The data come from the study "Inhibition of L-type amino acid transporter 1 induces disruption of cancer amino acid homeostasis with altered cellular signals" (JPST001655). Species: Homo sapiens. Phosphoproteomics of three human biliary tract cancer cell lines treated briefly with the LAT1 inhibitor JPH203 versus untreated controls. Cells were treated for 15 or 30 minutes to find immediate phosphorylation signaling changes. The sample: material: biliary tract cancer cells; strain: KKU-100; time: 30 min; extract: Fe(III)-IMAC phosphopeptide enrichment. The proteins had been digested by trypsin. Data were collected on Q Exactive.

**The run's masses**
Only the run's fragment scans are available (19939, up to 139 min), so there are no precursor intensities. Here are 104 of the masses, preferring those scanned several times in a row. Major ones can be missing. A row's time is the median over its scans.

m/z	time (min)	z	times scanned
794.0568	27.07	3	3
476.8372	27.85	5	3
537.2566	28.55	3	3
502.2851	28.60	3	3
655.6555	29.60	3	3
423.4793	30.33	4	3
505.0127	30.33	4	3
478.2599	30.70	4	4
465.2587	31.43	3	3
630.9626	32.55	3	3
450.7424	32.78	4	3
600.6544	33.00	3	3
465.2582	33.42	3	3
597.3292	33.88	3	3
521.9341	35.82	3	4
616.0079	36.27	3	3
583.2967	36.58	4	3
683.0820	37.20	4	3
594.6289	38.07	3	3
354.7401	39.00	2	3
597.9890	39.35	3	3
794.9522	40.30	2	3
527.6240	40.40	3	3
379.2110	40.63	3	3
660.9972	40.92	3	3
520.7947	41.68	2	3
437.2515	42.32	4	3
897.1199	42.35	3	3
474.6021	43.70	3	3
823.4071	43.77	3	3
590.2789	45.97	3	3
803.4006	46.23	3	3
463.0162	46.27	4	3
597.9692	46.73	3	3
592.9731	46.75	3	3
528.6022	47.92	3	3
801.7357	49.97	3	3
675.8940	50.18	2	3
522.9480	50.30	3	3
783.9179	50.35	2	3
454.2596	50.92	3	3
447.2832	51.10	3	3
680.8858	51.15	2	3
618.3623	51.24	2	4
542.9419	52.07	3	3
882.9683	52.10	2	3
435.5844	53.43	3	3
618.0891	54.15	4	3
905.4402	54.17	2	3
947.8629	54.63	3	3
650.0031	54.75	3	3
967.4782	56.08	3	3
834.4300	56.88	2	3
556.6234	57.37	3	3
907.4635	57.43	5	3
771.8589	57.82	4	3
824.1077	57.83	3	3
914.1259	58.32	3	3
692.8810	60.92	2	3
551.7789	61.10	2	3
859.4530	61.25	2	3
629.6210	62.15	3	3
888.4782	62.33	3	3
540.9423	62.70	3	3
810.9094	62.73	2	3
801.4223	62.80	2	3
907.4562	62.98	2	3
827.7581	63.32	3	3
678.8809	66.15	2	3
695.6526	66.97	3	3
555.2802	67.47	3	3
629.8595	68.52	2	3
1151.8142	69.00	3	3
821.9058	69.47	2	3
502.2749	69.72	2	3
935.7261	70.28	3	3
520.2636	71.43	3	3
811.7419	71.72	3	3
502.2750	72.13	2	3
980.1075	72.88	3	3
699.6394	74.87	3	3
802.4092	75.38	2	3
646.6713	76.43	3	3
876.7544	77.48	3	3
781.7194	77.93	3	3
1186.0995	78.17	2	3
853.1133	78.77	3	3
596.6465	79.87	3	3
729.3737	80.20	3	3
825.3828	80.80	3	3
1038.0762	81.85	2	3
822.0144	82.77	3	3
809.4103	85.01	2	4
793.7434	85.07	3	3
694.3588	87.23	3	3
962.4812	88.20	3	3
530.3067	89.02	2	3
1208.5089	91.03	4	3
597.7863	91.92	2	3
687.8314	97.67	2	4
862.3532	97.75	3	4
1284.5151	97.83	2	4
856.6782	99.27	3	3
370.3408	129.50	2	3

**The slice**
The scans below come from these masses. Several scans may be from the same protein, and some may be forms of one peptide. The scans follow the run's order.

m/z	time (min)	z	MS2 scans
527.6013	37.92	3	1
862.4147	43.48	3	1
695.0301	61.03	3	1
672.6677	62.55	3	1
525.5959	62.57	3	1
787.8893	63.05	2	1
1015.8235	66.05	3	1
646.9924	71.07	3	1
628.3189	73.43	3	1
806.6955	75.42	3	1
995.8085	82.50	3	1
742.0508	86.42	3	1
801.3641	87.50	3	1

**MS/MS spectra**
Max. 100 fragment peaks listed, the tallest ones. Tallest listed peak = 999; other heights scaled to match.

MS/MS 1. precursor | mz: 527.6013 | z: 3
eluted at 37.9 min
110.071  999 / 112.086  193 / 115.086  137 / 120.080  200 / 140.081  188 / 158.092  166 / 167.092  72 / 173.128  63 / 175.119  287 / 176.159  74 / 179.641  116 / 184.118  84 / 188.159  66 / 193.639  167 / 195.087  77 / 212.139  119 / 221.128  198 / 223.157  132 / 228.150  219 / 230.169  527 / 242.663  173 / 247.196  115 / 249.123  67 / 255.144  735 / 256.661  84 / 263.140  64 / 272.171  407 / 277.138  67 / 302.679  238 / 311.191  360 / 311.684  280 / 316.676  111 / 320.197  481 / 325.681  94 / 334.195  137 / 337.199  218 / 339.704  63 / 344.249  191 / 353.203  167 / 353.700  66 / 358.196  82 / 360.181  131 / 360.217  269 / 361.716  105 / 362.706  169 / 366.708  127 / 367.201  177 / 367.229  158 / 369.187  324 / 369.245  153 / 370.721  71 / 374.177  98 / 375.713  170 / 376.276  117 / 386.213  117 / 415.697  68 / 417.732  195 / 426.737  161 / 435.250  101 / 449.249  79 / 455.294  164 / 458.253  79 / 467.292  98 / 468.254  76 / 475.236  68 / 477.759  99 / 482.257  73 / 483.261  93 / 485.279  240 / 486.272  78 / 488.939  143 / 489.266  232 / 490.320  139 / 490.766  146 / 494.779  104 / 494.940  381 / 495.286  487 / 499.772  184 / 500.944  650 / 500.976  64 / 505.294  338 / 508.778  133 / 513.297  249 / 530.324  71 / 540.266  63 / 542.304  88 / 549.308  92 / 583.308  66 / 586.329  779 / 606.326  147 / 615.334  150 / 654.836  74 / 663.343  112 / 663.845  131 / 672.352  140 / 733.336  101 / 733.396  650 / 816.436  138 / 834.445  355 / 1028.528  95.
Proposed peptides:
* (tmt)-RS(ph)GHTFTVNPR, probability 95%
Protein: Phostensin (PPP1R18, Q6NYC8)
Peak annotations: 110.07 is imm(H), 112.09 is imm(R-NH3), 120.08 is imm(F), 158.09 is y1-NH3, 167.09 is int. GH-CO, 175.12 is y1, 193.64 is b1++, 195.09 is int. GH, 221.13 is int. TF-CO, 228.15 is b2-H3PO4++, 230.17 is cleaved tag, 249.12 is int. TF, 255.14 is y2-NH3, 256.66 is b3-H3PO4++, 272.17 is y2, 277.14 is b2++, 358.20 is y6-H2O++, 367.20 is y6++, 369.19 is y3-NH3, 374.18 is b4++, 375.71 is b5-H3PO4++, 386.21 is y3, 415.70 is b5-H2O++, 449.25 is b6-H3PO4++, 455.29 is b2-H3PO4, 468.25 is y4-NH3, 485.28 is y4, 494.94 is precursor-H3PO4+++, 499.77 is b7-H3PO4++, 549.31 is b8-H3PO4++, 586.33 is y5, 606.33 is b9-H3PO4++, 733.40 is y6, 816.44 is y7-H2O, 834.45 is y7, 1028.53 is y9

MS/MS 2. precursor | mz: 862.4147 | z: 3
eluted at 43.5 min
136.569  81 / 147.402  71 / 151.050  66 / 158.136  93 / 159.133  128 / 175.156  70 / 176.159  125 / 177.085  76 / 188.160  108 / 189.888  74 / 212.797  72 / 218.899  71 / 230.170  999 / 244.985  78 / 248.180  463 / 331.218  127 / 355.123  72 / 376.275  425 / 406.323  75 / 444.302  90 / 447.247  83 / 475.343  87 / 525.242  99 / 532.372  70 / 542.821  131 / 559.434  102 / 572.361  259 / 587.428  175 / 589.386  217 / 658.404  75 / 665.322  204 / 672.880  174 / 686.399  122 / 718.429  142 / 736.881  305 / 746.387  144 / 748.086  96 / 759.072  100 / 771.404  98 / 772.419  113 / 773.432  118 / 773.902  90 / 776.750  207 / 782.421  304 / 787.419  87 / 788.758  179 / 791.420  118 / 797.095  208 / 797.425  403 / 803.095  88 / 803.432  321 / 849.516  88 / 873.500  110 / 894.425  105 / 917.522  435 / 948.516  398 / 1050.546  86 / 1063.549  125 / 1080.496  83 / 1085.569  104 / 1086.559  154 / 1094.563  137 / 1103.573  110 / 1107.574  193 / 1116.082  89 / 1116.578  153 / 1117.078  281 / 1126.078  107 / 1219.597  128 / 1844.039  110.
Proposed peptides:
* (tmt)-K(tmt)C(cam)TS(ph)PRSS(ph)DTEENVK(tmt), probability 65%
* (tmt)-K(tmt)C(cam)TS(ph)PRS(ph)SDTEENVK(tmt), probability 30%
Protein: Myc proto-oncogene protein (MYC, P01106)
Peak annotations (first sequence): 230.17 is cleaved tag, 376.28 is y1, 475.34 is y2, 559.43 is a1, 572.36 is y3-NH3, 587.43 is b1, 589.39 is y3, 718.43 is y4, 736.88 is y11-H3PO4++, 917.52 is b4-H3PO4, 948.52 is y6, 1063.55 is y7, 1219.60 is y9-H3PO4

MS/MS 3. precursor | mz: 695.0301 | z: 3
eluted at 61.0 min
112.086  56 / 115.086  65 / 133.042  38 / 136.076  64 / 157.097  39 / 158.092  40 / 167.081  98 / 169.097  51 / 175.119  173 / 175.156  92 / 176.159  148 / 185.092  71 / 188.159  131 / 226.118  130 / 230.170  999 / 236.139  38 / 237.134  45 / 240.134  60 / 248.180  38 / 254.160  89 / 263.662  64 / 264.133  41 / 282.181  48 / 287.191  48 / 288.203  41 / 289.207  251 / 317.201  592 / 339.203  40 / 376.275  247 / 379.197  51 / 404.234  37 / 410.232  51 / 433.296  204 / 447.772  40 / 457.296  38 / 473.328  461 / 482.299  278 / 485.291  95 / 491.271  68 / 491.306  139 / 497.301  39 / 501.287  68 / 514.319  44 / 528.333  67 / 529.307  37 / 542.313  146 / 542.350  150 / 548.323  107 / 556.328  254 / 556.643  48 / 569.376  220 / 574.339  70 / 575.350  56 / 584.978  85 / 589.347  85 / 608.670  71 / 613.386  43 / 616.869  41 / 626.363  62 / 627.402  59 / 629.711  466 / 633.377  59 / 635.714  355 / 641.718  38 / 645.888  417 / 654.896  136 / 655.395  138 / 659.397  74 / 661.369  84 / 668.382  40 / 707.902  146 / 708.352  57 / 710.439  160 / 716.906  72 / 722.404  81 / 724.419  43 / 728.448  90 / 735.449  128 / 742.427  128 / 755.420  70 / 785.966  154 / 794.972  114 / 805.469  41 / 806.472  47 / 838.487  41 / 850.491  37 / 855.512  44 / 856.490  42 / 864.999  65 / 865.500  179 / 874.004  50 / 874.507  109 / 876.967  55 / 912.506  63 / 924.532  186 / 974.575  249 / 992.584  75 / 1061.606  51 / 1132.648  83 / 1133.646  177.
Proposed peptides:
* (tmt)-SPQLSLS(ph)PRPAS(ph)PK(tmt), probability 99%
Protein: Protein Wiz (WIZ, O95785)
Peak annotations: 112.09 is imm(R-NH3), 230.17 is cleaved tag, 289.21 is a1, 317.20 is b1, 339.20 is int. PQL, 376.28 is y1, 473.33 is y2, 482.30 is y7-H3PO4++, 514.32 is a3, 542.31 is b3, 542.35 is y3-H3PO4, 589.35 is b9-H3PO4++, 613.39 is y4-H3PO4, 627.40 is a4, 655.40 is b4, 710.44 is y5-H3PO4, 722.40 is y11-H3PO4++, 724.42 is b5-H2O, 742.43 is b5, 838.49 is b6-NH3, 855.51 is b6, 924.53 is b7-H3PO4

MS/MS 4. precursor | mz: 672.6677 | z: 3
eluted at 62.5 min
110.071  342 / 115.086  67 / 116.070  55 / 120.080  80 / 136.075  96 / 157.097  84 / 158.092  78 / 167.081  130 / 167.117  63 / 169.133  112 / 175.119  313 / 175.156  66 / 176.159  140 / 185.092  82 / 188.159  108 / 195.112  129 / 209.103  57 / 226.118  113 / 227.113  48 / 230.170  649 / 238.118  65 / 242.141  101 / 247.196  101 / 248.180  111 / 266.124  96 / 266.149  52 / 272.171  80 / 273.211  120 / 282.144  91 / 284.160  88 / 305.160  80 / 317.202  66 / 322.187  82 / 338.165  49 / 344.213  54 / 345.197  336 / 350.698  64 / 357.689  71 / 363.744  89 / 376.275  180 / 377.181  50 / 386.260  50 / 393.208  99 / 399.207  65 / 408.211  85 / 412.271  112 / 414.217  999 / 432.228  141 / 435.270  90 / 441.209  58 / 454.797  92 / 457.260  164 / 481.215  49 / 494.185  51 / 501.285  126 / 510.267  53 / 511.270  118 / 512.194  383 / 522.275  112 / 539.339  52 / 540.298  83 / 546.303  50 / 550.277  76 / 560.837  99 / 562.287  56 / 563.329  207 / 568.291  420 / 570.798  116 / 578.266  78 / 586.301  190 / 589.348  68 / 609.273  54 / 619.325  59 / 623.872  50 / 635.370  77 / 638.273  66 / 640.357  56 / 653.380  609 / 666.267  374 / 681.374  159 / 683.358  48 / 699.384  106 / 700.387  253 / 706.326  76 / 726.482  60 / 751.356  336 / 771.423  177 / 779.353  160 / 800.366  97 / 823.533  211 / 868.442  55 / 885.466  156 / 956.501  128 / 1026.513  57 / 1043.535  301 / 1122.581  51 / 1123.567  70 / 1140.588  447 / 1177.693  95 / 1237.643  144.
Proposed peptides:
* (tmt)-DS(ph)PGIPPSANAHQLFR, probability 99%
Protein: Ribosomal protein S6 kinase alpha-3 (RPS6KA3, P51812)
Peak annotations: 110.07 is imm(H), 120.08 is imm(F), 157.10 is int. PS-CO, 158.09 is y1-NH3, 167.08 is int. PS-H2O, 167.12 is int. PP-CO, 175.12 is y1, 185.09 is int. PS, 195.11 is int. PP, 209.10 is int. AH, 230.17 is cleaved tag, 266.12 is int. HQ, 282.14 is int. PPS, 305.16 is y2-NH3, 317.20 is a1, 322.19 is y2, 345.20 is b1, 350.70 is y5++, 414.22 is b2-H3PO4, 435.27 is y3, 441.21 is int. PSANA, 494.19 is b2-H2O, 511.27 is b3-H3PO4, 512.19 is b2, 522.28 is y9++, 546.30 is y4-NH3, 562.29 is y10-NH3++, 563.33 is y4, 568.29 is b4-H3PO4, 570.80 is y10++, 578.27 is int. PSANAH, 619.33 is y11++, 638.27 is a4, 666.27 is b4, 681.37 is b5-H3PO4, 683.36 is y5-NH3, 700.39 is y5, 751.36 is a5, 771.42 is y6, 779.35 is b5, 868.44 is y7-NH3, 885.47 is y7, 956.50 is y8, 1026.51 is y9-NH3, 1043.54 is y9, 1122.58 is y10-H2O, 1123.57 is y10-NH3, 1140.59 is y10, 1237.64 is y11

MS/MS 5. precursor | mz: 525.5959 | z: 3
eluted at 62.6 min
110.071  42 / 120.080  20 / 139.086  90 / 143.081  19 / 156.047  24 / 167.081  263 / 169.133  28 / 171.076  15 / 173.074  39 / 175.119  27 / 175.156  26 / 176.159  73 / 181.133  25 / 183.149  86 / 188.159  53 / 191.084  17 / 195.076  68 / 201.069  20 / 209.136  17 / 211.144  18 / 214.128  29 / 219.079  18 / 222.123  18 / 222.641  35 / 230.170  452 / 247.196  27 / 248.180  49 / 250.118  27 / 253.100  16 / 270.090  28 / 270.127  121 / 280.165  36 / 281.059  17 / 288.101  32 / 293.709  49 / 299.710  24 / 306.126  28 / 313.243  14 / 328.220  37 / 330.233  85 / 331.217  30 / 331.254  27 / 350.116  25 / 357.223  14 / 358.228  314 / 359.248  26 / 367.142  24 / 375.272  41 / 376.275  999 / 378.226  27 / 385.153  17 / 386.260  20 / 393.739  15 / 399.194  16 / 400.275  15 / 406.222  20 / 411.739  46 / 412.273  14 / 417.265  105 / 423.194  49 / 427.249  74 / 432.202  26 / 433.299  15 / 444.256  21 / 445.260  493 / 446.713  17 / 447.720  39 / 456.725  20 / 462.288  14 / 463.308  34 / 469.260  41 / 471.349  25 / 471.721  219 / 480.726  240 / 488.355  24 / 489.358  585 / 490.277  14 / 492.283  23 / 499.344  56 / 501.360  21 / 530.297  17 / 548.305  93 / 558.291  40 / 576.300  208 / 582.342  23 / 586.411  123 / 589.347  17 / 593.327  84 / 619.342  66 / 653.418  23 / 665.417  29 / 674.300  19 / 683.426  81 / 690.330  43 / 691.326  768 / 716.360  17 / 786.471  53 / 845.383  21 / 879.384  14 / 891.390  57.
Proposed peptides:
* (tmt)-QSMDMS(ph)PIK(tmt), probability 99%
Protein: ATP-dependent RNA helicase DHX8 (DHX8, Q14562)
Peak annotations: 183.15 is int. PI-CO, 191.08 is int. SM-CO, 201.07 is int. SM-H2O, 211.14 is int. PI, 219.08 is int. SM, 230.17 is cleaved tag, 293.71 is y3++, 328.22 is y4-H3PO4++, 330.23 is a1, 358.23 is b1, 359.25 is y1-NH3, 376.28 is y1, 393.74 is y5-H3PO4++, 417.27 is a2, 427.25 is b2-H2O, 445.26 is b2, 471.35 is y2-H2O, 489.36 is y2, 548.31 is a3, 558.29 is b3-H2O, 576.30 is b3, 586.41 is y3, 674.30 is b4-NH3, 691.33 is b4, 786.47 is y5-H3PO4, 891.39 is b6-H3PO4

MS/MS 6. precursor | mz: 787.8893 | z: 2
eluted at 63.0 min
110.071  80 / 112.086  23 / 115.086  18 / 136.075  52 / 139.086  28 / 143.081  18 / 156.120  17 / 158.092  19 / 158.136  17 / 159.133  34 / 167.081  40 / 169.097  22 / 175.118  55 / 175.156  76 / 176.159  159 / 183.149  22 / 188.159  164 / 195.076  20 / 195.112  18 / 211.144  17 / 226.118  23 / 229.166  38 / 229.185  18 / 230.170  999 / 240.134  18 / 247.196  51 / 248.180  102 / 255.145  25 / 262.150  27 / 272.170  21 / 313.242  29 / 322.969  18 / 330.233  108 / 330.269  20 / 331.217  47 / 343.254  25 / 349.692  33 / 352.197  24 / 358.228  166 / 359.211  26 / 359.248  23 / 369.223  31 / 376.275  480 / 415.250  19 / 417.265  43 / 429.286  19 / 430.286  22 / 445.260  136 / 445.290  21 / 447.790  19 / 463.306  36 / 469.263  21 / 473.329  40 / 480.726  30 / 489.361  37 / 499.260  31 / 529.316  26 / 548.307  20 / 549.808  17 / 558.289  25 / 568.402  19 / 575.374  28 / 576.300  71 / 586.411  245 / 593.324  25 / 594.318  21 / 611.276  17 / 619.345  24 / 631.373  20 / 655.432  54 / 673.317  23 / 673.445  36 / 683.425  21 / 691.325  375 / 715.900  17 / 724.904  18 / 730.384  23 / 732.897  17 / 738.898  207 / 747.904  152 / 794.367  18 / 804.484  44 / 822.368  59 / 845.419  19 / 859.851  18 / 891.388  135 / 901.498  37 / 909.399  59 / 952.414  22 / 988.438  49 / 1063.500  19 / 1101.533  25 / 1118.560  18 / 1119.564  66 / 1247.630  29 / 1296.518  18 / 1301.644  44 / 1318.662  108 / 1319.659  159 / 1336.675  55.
The same neutral mass as scan 5, in a different charge state and at about the same time. Recurring here: scan 5's b1, b2, b3, b4, y1, y2 and y3.
Proposed peptides:
* (tmt)-QSMDMS(ph)PIK(tmt), probability 99%
Protein: ATP-dependent RNA helicase DHX8 (DHX8, Q14562)
Peak annotations: 230.17 is cleaved tag, 330.23 is a1, 358.23 is b1, 359.25 is y1-NH3, 376.28 is y1, 417.27 is a2, 445.26 is b2, 489.36 is y2, 548.31 is a3, 558.29 is b3-H2O, 568.40 is y3-H2O, 576.30 is b3, 586.41 is y3, 655.43 is y4-H3PO4, 673.32 is b4-H2O, 691.33 is b4, 738.90 is precursor-H3PO4++, 794.37 is a5, 822.37 is b5, 891.39 is b6-H3PO4, 901.50 is y6-H3PO4, 988.44 is b7-H3PO4, 1101.53 is b8-H3PO4, 1119.56 is y8-H3PO4

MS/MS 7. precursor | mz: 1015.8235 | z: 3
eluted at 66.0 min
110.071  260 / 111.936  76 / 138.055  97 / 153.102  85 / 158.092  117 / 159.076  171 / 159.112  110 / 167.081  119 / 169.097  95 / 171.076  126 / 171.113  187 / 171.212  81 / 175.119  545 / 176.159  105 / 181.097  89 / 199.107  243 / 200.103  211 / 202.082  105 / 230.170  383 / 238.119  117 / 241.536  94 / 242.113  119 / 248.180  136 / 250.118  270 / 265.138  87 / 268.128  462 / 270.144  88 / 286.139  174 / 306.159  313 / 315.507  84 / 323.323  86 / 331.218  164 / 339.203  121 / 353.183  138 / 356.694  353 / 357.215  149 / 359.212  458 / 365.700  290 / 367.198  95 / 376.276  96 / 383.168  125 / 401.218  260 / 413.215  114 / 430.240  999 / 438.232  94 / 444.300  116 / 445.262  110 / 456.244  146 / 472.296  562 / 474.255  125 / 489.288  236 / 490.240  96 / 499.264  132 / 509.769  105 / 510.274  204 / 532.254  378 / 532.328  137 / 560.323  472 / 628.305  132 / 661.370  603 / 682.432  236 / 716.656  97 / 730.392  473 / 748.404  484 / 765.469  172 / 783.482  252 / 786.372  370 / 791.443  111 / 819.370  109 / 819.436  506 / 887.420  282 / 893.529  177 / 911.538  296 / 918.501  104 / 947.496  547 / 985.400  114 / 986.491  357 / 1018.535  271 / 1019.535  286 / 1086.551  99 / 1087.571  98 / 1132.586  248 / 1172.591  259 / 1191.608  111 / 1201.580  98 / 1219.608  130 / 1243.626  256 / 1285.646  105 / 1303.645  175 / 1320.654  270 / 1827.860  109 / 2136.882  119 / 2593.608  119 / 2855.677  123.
Proposed peptides:
* (tmt)-GTTATSAQANSTPTSVASVVTSAES(ph)PASR, probability 99%
Protein: Transcriptional repressor p66-alpha (GATAD2A, Q86YP4)
Peak annotations: 158.09 is y1-NH3, 159.08 is int. SA, 169.10 is int. PA, 171.11 is int. VA, 175.12 is y1, 181.10 is int. TP-H2O, 199.11 is int. TP, 200.10 is int. AQ, 202.08 is int. NS, 230.17 is cleaved tag, 268.13 is int. STP-H2O, 286.14 is int. STP, 357.22 is int. VASV, 413.22 is y4-NH3, 430.24 is y4, 456.24 is int. PTSVA, 489.29 is b3, 499.26 is y5-H3PO4, 532.33 is a4, 560.32 is b4, 628.31 is y6-H3PO4, 661.37 is b5, 730.39 is b6-H2O, 748.40 is b6, 786.37 is y8-H3PO4, 791.44 is a7, 819.44 is b7, 887.42 is y9-H3PO4, 947.50 is b8, 985.40 is y9, 986.49 is y10-H3PO4, 1018.54 is b9, 1019.54 is b9 M+1, 1132.59 is b10, 1172.59 is y12-H3PO4, 1191.61 is a11, 1219.61 is b11, 1243.63 is y13-H3PO4, 1320.65 is b12

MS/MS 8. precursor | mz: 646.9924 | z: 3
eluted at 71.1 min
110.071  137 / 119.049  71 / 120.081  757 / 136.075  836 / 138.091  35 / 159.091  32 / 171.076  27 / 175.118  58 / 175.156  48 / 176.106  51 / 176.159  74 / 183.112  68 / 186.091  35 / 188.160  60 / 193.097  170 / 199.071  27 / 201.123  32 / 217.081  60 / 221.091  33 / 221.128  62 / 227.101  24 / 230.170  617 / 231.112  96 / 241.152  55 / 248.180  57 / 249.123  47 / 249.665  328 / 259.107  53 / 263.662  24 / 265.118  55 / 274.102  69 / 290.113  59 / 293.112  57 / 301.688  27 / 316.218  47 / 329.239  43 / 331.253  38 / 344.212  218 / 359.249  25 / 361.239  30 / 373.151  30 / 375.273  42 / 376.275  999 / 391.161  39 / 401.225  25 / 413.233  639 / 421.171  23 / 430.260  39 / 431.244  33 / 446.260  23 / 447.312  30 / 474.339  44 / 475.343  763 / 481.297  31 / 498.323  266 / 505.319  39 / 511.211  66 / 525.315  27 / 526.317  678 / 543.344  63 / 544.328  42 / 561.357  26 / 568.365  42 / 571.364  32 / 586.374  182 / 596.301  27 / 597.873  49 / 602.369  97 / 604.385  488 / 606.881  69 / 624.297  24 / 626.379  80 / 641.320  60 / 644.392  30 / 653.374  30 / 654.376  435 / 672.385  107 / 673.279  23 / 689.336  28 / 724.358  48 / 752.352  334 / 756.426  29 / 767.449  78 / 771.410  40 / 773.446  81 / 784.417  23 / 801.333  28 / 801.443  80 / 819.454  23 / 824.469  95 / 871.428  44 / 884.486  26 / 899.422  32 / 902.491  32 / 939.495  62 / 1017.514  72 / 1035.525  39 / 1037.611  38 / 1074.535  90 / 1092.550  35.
Proposed peptides:
* (tmt)-NS(ph)IQFTDGYEVK(tmt), probability 99%
Protein: Ribosomal protein S6 kinase alpha-3 (RPS6KA3, P51812)
Peak annotations: 120.08 is imm(F), 136.08 is imm(Y), 193.10 is int. GY-CO, 199.07 is int. TD-H2O, 217.08 is int. TD, 221.09 is int. GY, 221.13 is int. FT-CO, 230.17 is cleaved tag, 231.11 is int. FT-H2O, 249.12 is int. FT, 265.12 is int. YE-CO, 274.10 is int. TDG, 293.11 is int. YE, 316.22 is a1, 344.21 is b1, 359.25 is y1-NH3, 376.28 is y1, 413.23 is b2-H3PO4, 421.17 is int. FTDG, 475.34 is y2, 511.21 is b2, 526.32 is b3-H3PO4, 586.37 is y3-H2O, 596.30 is a3, 604.39 is y3, 624.30 is b3, 641.32 is precursor-NH3+++, 654.38 is b4-H3PO4, 724.36 is a4, 752.35 is b4, 767.45 is y4, 801.44 is b5-H3PO4, 824.47 is y5, 871.43 is a5, 899.42 is b5, 902.49 is b6-H3PO4, 939.50 is y6, 1017.51 is b7-H3PO4, 1074.54 is b8-H3PO4

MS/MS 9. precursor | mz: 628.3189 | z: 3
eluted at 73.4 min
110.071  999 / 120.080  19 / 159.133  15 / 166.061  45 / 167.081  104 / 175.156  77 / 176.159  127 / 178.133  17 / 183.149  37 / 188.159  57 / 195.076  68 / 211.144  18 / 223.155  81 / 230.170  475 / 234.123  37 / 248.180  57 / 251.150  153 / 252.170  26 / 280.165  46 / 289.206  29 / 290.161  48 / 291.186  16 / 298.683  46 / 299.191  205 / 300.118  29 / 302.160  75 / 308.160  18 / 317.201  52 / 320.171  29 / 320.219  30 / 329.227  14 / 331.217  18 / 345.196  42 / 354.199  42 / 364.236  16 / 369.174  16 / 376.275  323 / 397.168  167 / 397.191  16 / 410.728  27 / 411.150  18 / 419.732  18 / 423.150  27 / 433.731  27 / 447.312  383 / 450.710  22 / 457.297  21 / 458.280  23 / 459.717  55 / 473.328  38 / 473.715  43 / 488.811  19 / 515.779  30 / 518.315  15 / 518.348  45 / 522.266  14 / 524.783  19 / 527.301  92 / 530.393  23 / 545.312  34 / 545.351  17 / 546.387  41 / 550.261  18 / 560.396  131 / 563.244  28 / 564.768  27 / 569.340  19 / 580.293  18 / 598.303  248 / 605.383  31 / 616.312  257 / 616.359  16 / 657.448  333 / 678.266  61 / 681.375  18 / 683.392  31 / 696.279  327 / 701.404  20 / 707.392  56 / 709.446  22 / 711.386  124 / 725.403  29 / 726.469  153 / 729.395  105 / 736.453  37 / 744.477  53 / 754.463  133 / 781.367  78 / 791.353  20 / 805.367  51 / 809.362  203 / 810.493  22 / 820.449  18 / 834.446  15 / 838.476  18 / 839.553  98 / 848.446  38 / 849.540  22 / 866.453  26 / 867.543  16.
Proposed peptides:
* (tmt)-S(ph)PSDLHIS(ph)PLAK(tmt), probability 98%
Protein: Protein Wiz (WIZ, O95785)
Peak annotations: 110.07 is imm(H), 183.15 is int. PL-CO, 211.14 is int. PL, 223.16 is int. LH-CO, 230.17 is cleaved tag, 251.15 is int. LH, 300.12 is int. PSD, 329.23 is y4++, 364.24 is int. LHI, 369.17 is a1, 376.28 is y1, 397.17 is b1, 447.31 is y2, 473.72 is b6++, 488.81 is y7-H3PO4++, 545.35 is y8-H3PO4++, 550.26 is int. PSDLH, 560.40 is y3, 563.24 is b3-H2O, 564.77 is b8-H3PO4++, 598.30 is b4-H3PO4, 657.45 is y4, 678.27 is b4-H2O, 696.28 is b4, 711.39 is b5-H3PO4, 726.47 is y5-H3PO4, 781.37 is a5, 791.35 is b5-H2O, 809.36 is b5, 839.55 is y6-H3PO4, 848.45 is b6-H3PO4

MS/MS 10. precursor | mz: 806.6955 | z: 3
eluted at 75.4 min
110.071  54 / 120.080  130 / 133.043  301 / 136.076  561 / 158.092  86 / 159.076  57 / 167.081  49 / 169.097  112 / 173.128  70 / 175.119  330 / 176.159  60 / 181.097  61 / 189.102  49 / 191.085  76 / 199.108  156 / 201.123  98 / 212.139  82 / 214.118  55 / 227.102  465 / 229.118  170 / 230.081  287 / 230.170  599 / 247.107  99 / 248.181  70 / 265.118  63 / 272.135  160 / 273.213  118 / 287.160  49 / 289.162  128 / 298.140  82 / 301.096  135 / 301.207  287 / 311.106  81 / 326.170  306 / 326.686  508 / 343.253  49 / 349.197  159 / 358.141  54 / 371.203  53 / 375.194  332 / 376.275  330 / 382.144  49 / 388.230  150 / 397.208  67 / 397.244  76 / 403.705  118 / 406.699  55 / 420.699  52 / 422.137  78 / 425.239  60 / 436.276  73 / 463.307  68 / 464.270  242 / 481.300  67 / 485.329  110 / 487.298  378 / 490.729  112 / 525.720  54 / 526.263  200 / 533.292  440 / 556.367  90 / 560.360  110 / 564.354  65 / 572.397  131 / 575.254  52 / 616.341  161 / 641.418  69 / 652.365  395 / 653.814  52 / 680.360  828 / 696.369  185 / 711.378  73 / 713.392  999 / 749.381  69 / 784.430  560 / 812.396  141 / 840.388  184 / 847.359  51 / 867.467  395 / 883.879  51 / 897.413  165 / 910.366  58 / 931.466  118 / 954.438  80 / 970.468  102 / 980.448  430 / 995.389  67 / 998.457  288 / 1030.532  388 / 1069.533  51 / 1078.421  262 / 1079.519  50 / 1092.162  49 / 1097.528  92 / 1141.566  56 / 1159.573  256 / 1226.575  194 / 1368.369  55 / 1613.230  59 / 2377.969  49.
Proposed peptides:
* (tmt)-AYS(ph)FC(cam)GTVEYM(ox)APEVVNR, probability 99%
Protein: Ribosomal protein S6 kinase alpha-3 (RPS6KA3, P51812) (or a close relative)
Peak annotations: 120.08 is imm(F), 133.04 is imm(C(cam)), 136.08 is imm(Y), 158.09 is y1-NH3, 159.08 is int. GT, 169.10 is int. AP, 173.13 is int. TV-CO, 175.12 is y1, 199.11 is int. PE-CO, 201.12 is int. TV, 214.12 is int. VN, 227.10 is int. PE, 229.12 is int. VE, 230.17 is cleaved tag, 272.14 is y2-NH3, 273.21 is a1, 289.16 is y2, 298.14 is int. APE, 301.21 is b1, 311.11 is int. YM(ox), 326.17 is int. PEV, 371.20 is y3-NH3, 382.14 is int. YM(ox)A, 388.23 is y3, 397.21 is int. APEV, 425.24 is int. PEVV, 436.28 is a2, 464.27 is b2, 487.30 is y4, 533.29 is b3-H3PO4, 616.34 is y5, 680.36 is b4-H3PO4, 696.37 is y6-NH3, 713.39 is y6, 784.43 is y7, 840.39 is b5-H3PO4, 867.47 is y8-CH4SO, 897.41 is b6-H3PO4, 931.47 is y8, 995.39 is b6, 998.46 is b7-H3PO4, 1030.53 is y9-CH4SO, 1078.42 is b7-H2O, 1097.53 is b8-H3PO4, 1159.57 is y10-CH4SO, 1226.58 is b9-H3PO4

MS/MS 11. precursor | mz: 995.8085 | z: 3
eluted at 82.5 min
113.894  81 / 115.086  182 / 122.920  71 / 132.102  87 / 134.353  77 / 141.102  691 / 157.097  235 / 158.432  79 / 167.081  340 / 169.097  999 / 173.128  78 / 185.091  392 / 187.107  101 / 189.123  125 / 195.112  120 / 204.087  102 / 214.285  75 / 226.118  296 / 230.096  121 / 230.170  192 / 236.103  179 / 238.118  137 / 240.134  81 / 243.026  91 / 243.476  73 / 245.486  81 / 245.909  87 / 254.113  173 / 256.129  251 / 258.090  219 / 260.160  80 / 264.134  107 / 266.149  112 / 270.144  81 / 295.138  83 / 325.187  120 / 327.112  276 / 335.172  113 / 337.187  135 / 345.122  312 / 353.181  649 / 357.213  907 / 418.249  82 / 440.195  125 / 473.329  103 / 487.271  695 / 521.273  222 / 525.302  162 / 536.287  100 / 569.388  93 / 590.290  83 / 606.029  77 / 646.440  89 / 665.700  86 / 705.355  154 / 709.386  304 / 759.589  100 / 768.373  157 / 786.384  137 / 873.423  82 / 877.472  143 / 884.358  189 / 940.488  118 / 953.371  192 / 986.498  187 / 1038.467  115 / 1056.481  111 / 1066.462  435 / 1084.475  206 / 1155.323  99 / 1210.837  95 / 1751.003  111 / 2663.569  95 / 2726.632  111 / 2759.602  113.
Proposed peptides:
* (tmt)-STS(ph)PSDSLPC(cam)SLAGSPAPSPAPSPAPAGL, probability 85%
* something unlisted, probability 15%
Protein: Krueppel-like factor 16 (KLF16, Q9BXK1)
Peak annotations: 132.10 is y1, 189.12 is y2, 226.12 is int. PAG, 230.17 is cleaved tag, 238.12 is int. SPA-H2O, 240.13 is int. APA, 256.13 is int. SPA, 260.16 is y3, 266.15 is int. PAP, 327.11 is int. PC(cam)S-H2O, 337.19 is int. PAPA, 345.12 is int. PC(cam)S, 353.18 is int. SPAP, 357.21 is y4, 418.25 is b2, 487.27 is b3-H3PO4, 521.27 is int. PAPSPA, 525.30 is y6, 709.39 is y8, 786.38 is b6-H3PO4, 877.47 is y10, 884.36 is b6, 953.37 is b7-H2O, 986.50 is b8-H3PO4, 1056.48 is a8, 1066.46 is b8-H2O, 1084.48 is b8

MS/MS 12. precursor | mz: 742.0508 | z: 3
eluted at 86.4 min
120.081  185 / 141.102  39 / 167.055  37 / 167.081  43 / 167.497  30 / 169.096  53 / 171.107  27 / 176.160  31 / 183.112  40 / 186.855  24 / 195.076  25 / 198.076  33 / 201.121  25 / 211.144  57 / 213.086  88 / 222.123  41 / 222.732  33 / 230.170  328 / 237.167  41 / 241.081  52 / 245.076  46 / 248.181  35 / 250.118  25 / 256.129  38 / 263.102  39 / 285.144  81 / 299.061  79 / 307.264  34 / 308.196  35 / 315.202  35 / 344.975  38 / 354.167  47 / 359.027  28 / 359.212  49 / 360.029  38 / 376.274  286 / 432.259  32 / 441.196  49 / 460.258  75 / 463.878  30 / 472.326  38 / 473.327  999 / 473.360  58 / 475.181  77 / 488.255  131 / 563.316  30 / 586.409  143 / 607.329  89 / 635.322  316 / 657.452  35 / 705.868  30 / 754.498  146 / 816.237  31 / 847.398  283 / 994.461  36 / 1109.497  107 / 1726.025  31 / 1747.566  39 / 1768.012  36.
Proposed peptides:
* (tmt)-EEFPDFDEETGILPK(tmt), probability 99%
Protein: ATP-dependent RNA helicase DHX8 (DHX8, Q14562)
Peak annotations: 120.08 is imm(F), 211.14 is int. LP, 213.09 is int. PD, 230.17 is cleaved tag, 237.17 is y2++, 245.08 is int. DE, 263.10 is int. DF, 359.21 is b1, 376.27 is y1, 460.26 is a2, 473.33 is y2, 475.18 is int. PDFD, 488.26 is b2, 586.41 is y3, 607.33 is a3, 635.32 is b3, 847.40 is b5, 994.46 is b6, 1109.50 is b7

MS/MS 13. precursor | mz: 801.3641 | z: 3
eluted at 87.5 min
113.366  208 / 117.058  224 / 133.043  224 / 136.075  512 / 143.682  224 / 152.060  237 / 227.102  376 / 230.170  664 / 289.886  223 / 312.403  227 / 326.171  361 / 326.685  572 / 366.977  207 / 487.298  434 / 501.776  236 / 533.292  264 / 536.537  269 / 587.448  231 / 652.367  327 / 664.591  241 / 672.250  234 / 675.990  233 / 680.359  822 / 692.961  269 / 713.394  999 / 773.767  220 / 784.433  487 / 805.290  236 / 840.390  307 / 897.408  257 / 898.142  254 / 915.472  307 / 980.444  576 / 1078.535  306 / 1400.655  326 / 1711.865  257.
Relative to scan 10, the neutral mass is about 15.99 Da lighter. Recurring here: scan 10's y4, y6 and y7. Moved by the same mass: scan 10's y8 to 915.47.
Proposed peptides:
* (tmt)-AYS(ph)FC(cam)GTVEYMAPEVVNR, probability 99%
Protein: Ribosomal protein S6 kinase alpha-3 (RPS6KA3, P51812) (or a close relative)
Peak annotations: 133.04 is imm(C(cam)), 136.08 is imm(Y), 230.17 is cleaved tag, 326.17 is int. PEV, 487.30 is y4, 533.29 is b3-H3PO4, 680.36 is b4-H3PO4, 713.39 is y6, 784.43 is y7, 840.39 is b5-H3PO4, 897.41 is b6-H3PO4, 915.47 is y8, 1078.54 is y9

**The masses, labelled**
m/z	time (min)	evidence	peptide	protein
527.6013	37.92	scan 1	(tmt)-RS(ph)GHTFTVNPR	PPP1R18
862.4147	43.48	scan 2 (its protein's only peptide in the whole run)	(tmt)-K(tmt)C(cam)TS(ph)PRSS(ph)DTEENVK(tmt) (site uncertain)	MYC (rests on one peptide)
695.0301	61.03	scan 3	(tmt)-SPQLSLS(ph)PRPAS(ph)PK(tmt)	WIZ
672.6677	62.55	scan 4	(tmt)-DS(ph)PGIPPSANAHQLFR	RPS6KA3
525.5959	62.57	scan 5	(tmt)-QSMDMS(ph)PIK(tmt)	DHX8
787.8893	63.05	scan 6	(tmt)-QSMDMS(ph)PIK(tmt)	DHX8
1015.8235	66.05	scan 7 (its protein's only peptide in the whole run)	(tmt)-GTTATSAQANSTPTSVASVVTSAES(ph)PASR	GATAD2A (rests on one peptide)
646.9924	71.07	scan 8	(tmt)-NS(ph)IQFTDGYEVK(tmt)	RPS6KA3
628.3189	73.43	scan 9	(tmt)-S(ph)PSDLHIS(ph)PLAK(tmt)	WIZ
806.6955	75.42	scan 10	(tmt)-AYS(ph)FC(cam)GTVEYM(ox)APEVVNR	RPS6KA3 (or a close relative)
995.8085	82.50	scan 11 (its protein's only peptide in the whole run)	(tmt)-STS(ph)PSDSLPC(cam)SLAGSPAPSPAPSPAPAGL	KLF16 (rests on one peptide)
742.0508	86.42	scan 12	(tmt)-EEFPDFDEETGILPK(tmt)	DHX8
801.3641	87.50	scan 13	(tmt)-AYS(ph)FC(cam)GTVEYMAPEVVNR	RPS6KA3 (or a close relative)

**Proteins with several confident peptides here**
- Scans 3 and 9: 2 peptides of Protein Wiz (WIZ, O95785). These scans cover residues 1006-1019 and 1127-1138 of its 1651 residues.
- Scans 4, 8, 10 and 13: 3 peptides of Ribosomal protein S6 kinase alpha-3 (RPS6KA3, P51812). These scans cover residues 225-242, 368-383 and 414-425 of its 740 residues. 1 of the peptides could also come from a close relative.
- Scans 5, 6 and 12: 2 peptides of ATP-dependent RNA helicase DHX8 (DHX8, Q14562). These scans cover residues 414-428 and 455-463 of its 1220 residues.